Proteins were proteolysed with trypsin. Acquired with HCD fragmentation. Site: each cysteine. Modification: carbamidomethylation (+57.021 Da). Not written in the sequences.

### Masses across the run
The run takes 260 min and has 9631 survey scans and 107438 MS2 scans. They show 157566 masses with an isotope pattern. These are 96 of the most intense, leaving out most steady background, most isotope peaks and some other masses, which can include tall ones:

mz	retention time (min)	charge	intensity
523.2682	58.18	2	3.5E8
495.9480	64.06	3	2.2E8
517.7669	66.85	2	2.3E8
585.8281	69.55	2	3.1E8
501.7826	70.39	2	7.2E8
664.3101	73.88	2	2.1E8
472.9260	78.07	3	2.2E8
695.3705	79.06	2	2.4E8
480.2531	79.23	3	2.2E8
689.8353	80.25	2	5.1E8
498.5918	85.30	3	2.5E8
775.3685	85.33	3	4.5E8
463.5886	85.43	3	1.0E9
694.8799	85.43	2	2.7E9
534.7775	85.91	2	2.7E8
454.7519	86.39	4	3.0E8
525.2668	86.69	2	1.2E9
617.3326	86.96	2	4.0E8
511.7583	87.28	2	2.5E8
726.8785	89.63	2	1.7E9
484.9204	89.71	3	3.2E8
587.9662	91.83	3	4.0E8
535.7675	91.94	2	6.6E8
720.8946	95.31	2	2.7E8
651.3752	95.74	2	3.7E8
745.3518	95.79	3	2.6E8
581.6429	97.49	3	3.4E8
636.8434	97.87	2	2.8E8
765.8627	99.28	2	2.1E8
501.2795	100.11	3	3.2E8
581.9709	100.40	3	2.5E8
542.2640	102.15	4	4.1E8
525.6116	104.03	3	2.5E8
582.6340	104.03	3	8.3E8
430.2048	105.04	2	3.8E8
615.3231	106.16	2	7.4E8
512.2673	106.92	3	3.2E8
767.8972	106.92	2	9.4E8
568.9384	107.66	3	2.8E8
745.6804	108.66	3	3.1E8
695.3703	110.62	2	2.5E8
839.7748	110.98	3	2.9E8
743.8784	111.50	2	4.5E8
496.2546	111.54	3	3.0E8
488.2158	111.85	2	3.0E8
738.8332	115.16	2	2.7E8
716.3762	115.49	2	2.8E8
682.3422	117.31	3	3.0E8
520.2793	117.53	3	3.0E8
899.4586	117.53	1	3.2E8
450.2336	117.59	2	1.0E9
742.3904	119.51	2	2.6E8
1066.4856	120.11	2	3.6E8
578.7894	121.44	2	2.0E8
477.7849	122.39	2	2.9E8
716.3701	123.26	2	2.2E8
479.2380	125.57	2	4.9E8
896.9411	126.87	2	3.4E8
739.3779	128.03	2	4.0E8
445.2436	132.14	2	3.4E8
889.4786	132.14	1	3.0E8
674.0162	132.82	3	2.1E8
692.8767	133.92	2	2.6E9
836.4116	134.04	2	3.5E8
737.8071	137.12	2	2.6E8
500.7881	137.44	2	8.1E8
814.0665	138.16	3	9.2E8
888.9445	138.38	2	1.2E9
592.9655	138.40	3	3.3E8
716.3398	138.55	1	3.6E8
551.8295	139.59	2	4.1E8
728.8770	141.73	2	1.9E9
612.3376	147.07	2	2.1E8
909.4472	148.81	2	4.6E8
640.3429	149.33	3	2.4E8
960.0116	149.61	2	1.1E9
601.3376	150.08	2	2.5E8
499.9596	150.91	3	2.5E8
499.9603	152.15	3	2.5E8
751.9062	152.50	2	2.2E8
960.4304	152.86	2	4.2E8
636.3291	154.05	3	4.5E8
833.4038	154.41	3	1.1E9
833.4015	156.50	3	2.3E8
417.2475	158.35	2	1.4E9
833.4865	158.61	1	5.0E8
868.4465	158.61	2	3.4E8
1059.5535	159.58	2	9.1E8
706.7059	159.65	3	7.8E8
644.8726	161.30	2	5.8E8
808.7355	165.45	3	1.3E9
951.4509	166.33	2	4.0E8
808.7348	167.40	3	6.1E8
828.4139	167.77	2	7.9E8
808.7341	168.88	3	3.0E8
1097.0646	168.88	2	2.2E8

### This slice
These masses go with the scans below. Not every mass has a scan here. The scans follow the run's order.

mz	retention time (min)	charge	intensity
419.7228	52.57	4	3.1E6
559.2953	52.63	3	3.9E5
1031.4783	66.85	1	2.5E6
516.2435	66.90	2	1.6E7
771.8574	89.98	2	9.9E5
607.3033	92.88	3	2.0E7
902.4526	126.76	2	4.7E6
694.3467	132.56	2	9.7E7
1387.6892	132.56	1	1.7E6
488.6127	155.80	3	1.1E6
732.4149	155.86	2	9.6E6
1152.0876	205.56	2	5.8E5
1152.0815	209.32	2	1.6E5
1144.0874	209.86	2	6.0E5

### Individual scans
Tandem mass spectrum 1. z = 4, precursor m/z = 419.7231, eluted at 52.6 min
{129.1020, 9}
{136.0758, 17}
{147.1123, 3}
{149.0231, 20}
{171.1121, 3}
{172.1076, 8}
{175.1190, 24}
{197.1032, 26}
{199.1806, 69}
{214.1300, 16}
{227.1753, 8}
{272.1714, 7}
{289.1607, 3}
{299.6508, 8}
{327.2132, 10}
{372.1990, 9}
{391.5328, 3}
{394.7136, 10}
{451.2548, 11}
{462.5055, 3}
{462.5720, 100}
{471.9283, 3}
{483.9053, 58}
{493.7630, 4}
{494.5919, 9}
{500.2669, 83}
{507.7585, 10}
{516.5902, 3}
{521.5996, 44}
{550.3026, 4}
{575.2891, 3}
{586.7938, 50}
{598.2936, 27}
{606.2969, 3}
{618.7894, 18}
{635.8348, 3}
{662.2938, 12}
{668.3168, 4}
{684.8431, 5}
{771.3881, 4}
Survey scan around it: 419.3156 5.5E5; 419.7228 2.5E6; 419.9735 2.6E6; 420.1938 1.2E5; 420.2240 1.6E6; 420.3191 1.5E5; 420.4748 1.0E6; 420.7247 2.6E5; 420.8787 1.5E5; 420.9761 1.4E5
What it could be: {"LLGRPTYGRPEM(+15.99)NR": 0.90}
Fragment matches:
136.0758	imm Y
175.1190	y1
199.1806	a2
227.1753	b2
289.1607	y2
327.2132	LGR internal
372.1990	y3-64
483.9053	y12^3
521.5996	y13^3
575.2891	PTYGR internal
586.7938	y10-64^2
598.2936	y5-64
618.7894	y10^2
662.2938	y5

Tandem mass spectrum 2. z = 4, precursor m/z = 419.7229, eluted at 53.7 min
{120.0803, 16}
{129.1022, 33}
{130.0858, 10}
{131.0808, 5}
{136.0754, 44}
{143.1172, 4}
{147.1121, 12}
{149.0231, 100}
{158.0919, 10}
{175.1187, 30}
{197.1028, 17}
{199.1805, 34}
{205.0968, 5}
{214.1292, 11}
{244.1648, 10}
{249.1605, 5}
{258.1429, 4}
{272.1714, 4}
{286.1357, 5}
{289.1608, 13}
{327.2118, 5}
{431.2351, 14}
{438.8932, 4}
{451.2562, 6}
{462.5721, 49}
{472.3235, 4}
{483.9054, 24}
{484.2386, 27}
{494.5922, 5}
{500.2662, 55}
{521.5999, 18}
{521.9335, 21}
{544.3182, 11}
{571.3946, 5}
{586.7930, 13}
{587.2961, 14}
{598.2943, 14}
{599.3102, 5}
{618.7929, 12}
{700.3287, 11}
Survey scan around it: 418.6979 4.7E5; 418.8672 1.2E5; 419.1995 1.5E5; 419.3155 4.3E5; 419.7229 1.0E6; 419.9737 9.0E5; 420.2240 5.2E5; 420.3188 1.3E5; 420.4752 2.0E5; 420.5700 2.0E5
Same precursor as scan 1. Shared peaks include scan 1's y1, y2, y10^2, y12^3 and y13^3.
What it could be: {"LLGRPTYGRPEM(+15.99)NR": 0.90}
Fragment matches:
136.0754	imm Y
158.0919	y1-17
175.1187	y1
199.1805	a2
289.1608	y2
327.2118	LGR internal
483.9054	y12^3
484.2386	y12^3 13C
521.5999	y13^3
521.9335	y13^3 13C
586.7930	y10-64^2
587.2961	y10-64^2 13C
598.2943	y5-64
618.7929	y10^2

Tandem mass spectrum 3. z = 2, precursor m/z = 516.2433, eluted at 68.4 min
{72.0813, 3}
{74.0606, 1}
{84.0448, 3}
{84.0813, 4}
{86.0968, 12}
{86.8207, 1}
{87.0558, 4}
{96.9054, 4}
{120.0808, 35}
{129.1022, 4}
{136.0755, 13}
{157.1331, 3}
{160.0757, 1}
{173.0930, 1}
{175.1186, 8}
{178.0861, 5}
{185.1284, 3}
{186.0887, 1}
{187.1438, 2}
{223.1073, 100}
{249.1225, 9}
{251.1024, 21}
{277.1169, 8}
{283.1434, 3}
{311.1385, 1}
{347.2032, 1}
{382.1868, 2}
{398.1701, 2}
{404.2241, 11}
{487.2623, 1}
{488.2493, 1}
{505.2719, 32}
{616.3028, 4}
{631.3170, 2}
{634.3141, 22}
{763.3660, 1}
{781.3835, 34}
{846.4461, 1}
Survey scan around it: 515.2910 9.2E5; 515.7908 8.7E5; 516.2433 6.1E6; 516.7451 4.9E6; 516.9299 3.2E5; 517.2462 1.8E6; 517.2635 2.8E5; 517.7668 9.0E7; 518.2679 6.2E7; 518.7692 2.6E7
What it could be: {"SYFETGTAR": 0.99}
Fragment matches:
74.0606	imm T
84.0448	imm E-18
120.0808	imm F
136.0755	imm Y
173.0930	TA internal
175.1186	y1
223.1073	a2
249.1225	FE-28 internal
251.1024	b2
277.1169	FE internal
283.1434	YF-28 internal
311.1385	YF internal
347.2032	y3
382.1868	y7-18^2
398.1701	b3
404.2241	y4
487.2623	y5-18
488.2493	y5-17
505.2719	y5
616.3028	y6-18
634.3141	y6
763.3660	y7-18
781.3835	y7

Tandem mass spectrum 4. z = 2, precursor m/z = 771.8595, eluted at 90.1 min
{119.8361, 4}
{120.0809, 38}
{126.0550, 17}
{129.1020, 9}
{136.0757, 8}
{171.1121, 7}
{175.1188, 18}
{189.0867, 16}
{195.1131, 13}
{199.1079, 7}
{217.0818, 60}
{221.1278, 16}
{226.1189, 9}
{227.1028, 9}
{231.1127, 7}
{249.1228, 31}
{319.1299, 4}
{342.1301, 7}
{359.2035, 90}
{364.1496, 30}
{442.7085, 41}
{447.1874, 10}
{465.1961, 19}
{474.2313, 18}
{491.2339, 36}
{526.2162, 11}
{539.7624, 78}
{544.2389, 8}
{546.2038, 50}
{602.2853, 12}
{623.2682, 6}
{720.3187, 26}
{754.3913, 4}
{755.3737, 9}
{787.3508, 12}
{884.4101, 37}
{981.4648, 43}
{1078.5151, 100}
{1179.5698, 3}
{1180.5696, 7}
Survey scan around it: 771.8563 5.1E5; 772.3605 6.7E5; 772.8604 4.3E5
What it could be: {"SEFTPPPPTDDPSR": 0.99}
Fragment matches:
120.0809	imm F
171.1121	TP-28 internal
175.1188	y1
189.0867	a2
195.1131	PP internal
199.1079	TP internal
217.0818	b2
221.1278	FT-28 internal
231.1127	FT-18 internal
249.1228	FT internal
359.2035	y3
364.1496	b3
442.7085	y8^2
447.1874	b4-18
465.1961	b4
474.2313	y4
491.2339	y9^2
526.2162	PPTDD internal
539.7624	y10^2
544.2389	b5-18
623.2682	PPPTDD internal
787.3508	y7
884.4101	y8
981.4648	y9
1078.5151	y10
1179.5698	y11

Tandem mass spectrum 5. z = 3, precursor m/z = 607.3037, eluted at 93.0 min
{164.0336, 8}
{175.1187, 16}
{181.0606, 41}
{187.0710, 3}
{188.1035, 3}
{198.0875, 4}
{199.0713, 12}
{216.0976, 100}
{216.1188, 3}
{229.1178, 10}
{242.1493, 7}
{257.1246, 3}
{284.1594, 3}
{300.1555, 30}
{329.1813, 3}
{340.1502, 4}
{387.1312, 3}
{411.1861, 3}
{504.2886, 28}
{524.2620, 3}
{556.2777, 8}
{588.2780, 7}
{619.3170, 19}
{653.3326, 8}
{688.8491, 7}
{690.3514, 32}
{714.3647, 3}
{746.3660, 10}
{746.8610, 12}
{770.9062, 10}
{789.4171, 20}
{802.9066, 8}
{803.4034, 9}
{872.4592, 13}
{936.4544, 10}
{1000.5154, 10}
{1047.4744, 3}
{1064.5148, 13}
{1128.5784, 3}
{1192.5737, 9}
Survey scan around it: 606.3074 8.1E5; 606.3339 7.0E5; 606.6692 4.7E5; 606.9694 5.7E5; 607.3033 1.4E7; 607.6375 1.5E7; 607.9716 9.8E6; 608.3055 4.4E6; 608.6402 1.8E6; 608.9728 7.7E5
What it could be: {"SQLDALQQM(+15.99)VADSNKR": 0.99}
Fragment matches:
175.1187	y1
187.0710	DA internal
188.1035	a2
198.0875	b2-18
199.0713	b2-17
216.0976	b2
229.1178	LD internal
242.1493	QL internal
257.1246	QQ internal
300.1555	LDA internal
329.1813	b3
504.2886	y4
588.2780	y10-17^2
619.3170	y5
653.3326	y11^2
688.8491	y12^2
690.3514	y6
714.3647	y13-64^2
746.3660	y13^2
746.8610	y13^2 13C
770.9062	y14-64^2
789.4171	y7
802.9066	y14^2
803.4034	y14^2 13C
872.4592	y8-64
936.4544	y8
1000.5154	y9-64
1064.5148	y9
1128.5784	y10-64
1192.5737	y10

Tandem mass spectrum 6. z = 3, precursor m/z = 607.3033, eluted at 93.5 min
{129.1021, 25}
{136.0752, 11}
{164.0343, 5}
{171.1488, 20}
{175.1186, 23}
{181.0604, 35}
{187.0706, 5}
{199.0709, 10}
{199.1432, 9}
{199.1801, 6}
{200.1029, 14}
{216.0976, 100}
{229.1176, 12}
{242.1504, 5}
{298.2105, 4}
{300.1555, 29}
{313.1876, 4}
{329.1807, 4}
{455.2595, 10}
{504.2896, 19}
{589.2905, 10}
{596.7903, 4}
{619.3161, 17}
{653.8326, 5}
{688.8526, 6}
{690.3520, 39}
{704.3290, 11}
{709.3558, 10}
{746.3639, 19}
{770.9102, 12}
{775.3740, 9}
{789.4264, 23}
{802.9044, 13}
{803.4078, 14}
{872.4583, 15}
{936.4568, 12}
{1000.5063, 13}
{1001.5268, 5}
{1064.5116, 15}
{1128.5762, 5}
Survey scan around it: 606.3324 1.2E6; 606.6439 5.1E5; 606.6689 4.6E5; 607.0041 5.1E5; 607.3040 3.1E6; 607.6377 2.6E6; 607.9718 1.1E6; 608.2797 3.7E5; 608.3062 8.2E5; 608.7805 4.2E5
Same precursor as scan 5. The peaks in common include that scan's y5, y6, y7, y8, y9, y12^2, y13^2 and y14^2.
What it could be: {"SQLDALQQM(+15.99)VADSNKR": 0.99}
Fragment matches:
175.1186	y1
187.0706	DA internal
199.0709	b2-17
216.0976	b2
229.1176	LD internal
242.1504	QL internal
300.1555	LDA internal
313.1876	ALQ internal
329.1807	b3
504.2896	y4
596.7903	y10^2
619.3161	y5
688.8526	y12^2
690.3520	y6
746.3639	y13^2
770.9102	y14-64^2
789.4264	y7
802.9044	y14^2
803.4078	y14^2 13C
872.4583	y8-64
936.4568	y8
1064.5116	y9
1128.5762	y10-64

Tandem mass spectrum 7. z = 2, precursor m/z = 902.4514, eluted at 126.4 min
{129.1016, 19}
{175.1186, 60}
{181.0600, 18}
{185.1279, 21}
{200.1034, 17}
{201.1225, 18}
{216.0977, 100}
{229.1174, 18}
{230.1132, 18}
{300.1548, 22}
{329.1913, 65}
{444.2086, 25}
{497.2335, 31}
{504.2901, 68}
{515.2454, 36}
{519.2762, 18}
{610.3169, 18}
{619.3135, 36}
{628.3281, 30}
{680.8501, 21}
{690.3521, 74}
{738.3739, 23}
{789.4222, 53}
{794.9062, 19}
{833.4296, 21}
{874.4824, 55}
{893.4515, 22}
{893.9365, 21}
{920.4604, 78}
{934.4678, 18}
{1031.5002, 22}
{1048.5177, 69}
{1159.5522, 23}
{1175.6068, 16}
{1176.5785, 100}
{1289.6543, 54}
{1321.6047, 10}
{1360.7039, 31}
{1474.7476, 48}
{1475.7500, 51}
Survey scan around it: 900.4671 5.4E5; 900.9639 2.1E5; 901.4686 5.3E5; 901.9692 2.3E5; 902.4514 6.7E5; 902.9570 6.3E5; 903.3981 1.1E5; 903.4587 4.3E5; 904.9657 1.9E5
Against scan 6, the neutral mass is about 16.00 Da lighter. Shared peaks include that scan's b2, y1, y4, y5, y6 and y7. Shifted by that mass, divided by the ion's charge: that scan's y8 to 920.4604, y9 to 1048.5177, y12^2 to 680.8501, y13^2 to 738.3739, y14^2 to 794.9062.
What it could be: {"SQLDALQQMVADSNKR": 0.99}
Fragment matches:
175.1186	y1
185.1279	AL internal
201.1225	LD-28 internal
216.0977	b2
229.1174	LD internal
300.1548	LDA internal
444.2086	b4
497.2335	b5-18
504.2901	y4
515.2454	b5
610.3169	b6-18
619.3135	y5
628.3281	b6
680.8501	y12^2
690.3521	y6
738.3739	y13^2
789.4222	y7
794.9062	y14^2
893.4515	prec-18^2
893.9365	prec-17^2
920.4604	y8
1031.5002	y9-17
1048.5177	y9
1159.5522	y10-17
1176.5785	y10
1289.6543	y11
1360.7039	y12

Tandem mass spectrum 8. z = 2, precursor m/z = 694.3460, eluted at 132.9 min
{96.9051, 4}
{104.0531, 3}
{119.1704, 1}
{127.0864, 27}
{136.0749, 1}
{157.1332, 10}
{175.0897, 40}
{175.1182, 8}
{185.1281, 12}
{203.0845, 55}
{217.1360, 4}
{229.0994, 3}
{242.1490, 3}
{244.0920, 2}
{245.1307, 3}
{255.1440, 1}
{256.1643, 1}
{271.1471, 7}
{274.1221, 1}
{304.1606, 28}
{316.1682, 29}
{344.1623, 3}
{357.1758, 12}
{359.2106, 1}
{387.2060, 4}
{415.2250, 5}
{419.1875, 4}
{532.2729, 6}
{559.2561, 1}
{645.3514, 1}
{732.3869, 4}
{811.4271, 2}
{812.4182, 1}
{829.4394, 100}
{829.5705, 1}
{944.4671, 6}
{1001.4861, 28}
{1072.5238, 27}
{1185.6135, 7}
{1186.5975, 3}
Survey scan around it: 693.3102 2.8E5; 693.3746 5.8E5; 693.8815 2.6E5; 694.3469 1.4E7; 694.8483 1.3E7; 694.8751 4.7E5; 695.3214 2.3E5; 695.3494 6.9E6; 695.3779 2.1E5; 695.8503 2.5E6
What it could be: {"AMLAGDPSILDER": 0.99}
Fragment matches:
104.0531	imm M
157.1332	LA-28 internal
175.0897	a2
175.1182	y1
185.1281	LA internal
203.0845	b2
217.1360	ML-28 internal
242.1490	LAG internal
244.0920	AGD internal
245.1307	ML internal
304.1606	y2
316.1682	b3
357.1758	LAGD internal
359.2106	a4
387.2060	b4
415.2250	y7^2
419.1875	y3
532.2729	y4
559.2561	b6
645.3514	y5
732.3869	y6
811.4271	y7-18
812.4182	y7-17
829.4394	y7
944.4671	y8
1001.4861	y9
1072.5238	y10
1185.6135	y11

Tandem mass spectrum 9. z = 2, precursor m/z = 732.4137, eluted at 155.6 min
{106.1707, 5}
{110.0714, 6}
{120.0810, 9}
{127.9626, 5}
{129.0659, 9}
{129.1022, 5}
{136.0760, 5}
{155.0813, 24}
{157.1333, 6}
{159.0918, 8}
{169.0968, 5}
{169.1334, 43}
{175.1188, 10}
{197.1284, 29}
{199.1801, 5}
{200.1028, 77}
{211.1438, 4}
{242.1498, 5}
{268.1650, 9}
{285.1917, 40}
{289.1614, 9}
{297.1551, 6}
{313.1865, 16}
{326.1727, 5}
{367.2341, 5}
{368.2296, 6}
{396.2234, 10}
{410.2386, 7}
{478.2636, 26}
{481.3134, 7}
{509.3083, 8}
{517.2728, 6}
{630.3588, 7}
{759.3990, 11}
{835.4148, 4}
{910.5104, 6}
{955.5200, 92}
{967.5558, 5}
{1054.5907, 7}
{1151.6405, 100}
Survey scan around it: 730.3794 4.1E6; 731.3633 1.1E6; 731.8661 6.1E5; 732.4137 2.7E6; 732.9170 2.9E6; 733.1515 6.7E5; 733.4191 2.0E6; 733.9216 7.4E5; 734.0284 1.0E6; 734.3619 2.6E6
What it could be: {"AGALPVPVEIVENR": 0.99}
Fragment matches:
129.0659	b2
169.1334	PV-28 internal
175.1188	y1
197.1284	PV internal
200.1028	b3
211.1438	LP internal
242.1498	GAL internal
285.1917	a4
289.1614	y2
313.1865	b4
326.1727	PVE internal
410.2386	b5
478.2636	y8^2
481.3134	a6
509.3083	b6
517.2728	y4
630.3588	y5
759.3990	y6
955.5200	y8
1054.5907	y9
1151.6405	y10

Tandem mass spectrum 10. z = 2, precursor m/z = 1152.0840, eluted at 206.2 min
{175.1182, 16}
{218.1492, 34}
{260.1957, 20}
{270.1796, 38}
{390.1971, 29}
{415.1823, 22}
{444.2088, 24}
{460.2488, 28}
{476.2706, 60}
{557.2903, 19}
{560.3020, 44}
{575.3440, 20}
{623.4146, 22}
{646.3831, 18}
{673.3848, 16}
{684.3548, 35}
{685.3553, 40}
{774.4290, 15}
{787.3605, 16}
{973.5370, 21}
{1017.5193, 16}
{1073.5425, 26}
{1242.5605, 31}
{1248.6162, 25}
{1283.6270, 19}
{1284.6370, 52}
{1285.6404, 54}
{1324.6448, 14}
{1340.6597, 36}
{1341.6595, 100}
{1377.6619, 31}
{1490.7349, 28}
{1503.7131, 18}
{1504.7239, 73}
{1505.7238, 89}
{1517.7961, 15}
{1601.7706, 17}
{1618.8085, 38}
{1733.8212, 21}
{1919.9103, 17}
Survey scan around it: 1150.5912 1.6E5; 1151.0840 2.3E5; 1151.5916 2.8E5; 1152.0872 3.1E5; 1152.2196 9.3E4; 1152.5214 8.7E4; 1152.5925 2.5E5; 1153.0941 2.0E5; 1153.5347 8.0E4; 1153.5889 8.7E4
What it could be: {"LDSQLQQLEM(+15.99)QAQQAVSELK": 0.99}
Fragment matches:
260.1957	y2
444.2088	b4
476.2706	y4
557.2903	b5
575.3440	y5
646.3831	y6
685.3553	b6
774.4290	y7
973.5370	y9
1248.6162	y11
1377.6619	y12
1490.7349	y13
1601.7706	y14-17
1618.8085	y14

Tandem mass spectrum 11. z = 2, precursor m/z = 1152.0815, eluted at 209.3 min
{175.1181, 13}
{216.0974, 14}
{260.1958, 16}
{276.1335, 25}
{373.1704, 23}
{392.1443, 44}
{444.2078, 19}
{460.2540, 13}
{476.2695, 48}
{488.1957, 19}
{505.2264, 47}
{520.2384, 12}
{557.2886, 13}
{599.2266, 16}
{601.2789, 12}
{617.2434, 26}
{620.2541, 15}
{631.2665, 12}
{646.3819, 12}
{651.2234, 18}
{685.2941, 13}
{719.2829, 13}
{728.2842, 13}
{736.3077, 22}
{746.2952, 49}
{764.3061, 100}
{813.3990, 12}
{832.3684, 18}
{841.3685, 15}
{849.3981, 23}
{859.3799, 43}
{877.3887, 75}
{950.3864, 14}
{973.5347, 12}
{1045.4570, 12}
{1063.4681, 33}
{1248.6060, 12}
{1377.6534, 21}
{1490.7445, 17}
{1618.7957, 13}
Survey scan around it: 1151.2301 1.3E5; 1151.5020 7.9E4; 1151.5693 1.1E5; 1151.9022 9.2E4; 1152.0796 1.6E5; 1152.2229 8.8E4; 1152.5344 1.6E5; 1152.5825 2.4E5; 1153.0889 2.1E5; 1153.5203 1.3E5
Same precursor as scan 10, but 3 min later. The peaks in common include scan 10's y2, y4, y6, y9, y11, y12, y13 and y14.
What it could be: {"LDSQLQQLEM(+15.99)QAQQAVSELK": 0.99}
Fragment matches:
260.1958	y2
444.2078	b4
476.2695	y4
557.2886	b5
646.3819	y6
813.3990	b7
973.5347	y9
1248.6060	y11
1377.6534	y12
1490.7445	y13
1618.7957	y14

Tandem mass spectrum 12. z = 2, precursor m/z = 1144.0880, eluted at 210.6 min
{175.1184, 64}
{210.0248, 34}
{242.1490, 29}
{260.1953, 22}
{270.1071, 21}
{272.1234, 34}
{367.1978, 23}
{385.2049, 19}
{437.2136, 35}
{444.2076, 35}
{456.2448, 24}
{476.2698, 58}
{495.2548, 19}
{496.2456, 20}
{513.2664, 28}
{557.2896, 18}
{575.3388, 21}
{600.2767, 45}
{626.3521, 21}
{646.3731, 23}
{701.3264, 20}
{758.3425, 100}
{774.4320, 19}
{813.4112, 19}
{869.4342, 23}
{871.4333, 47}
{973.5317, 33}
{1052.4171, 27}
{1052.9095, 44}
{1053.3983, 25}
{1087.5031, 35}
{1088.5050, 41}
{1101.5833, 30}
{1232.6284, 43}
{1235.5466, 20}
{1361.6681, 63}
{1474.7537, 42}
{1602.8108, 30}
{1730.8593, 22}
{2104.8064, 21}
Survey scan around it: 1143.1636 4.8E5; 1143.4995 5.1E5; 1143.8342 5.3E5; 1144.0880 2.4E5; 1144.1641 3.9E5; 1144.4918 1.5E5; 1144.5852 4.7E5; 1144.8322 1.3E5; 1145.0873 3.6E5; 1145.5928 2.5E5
Compared with scan 11, this peptide measures about 15.99 Da lighter. The peaks in common include scan 11's b4, b5, b7, y2, y4, y6 and y9. Moved by the same mass: scan 11's y11 to 1232.6284, y12 to 1361.6681, y13 to 1474.7537, y14 to 1602.8108.
What it could be: {"LDSQLQQLEMQAQQAVSELK": 0.99}
Fragment matches:
260.1953	y2
444.2076	b4
476.2698	y4
557.2896	b5
575.3388	y5
646.3731	y6
774.4320	y7
813.4112	b7
973.5317	y9
1101.5833	y10
1232.6284	y11
1361.6681	y12
1474.7537	y13
1602.8108	y14
1730.8593	y15

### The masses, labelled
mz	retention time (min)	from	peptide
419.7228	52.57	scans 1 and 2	LLGRPTYGRPEM(+15.99)NR
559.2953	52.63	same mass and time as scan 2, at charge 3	LLGRPTYGRPEM(+15.99)NR
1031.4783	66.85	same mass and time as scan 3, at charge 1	SYFETGTAR
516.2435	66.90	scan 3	SYFETGTAR
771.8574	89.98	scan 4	SEFTPPPPTDDPSR
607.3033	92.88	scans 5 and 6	SQLDALQQM(+15.99)VADSNKR
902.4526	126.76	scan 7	SQLDALQQMVADSNKR
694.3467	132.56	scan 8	AMLAGDPSILDER
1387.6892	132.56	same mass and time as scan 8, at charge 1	AMLAGDPSILDER
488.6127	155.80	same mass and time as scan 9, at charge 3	AGALPVPVEIVENR
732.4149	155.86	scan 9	AGALPVPVEIVENR
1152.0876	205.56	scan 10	LDSQLQQLEM(+15.99)QAQQAVSELK
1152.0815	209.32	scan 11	LDSQLQQLEM(+15.99)QAQQAVSELK
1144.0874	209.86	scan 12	LDSQLQQLEMQAQQAVSELK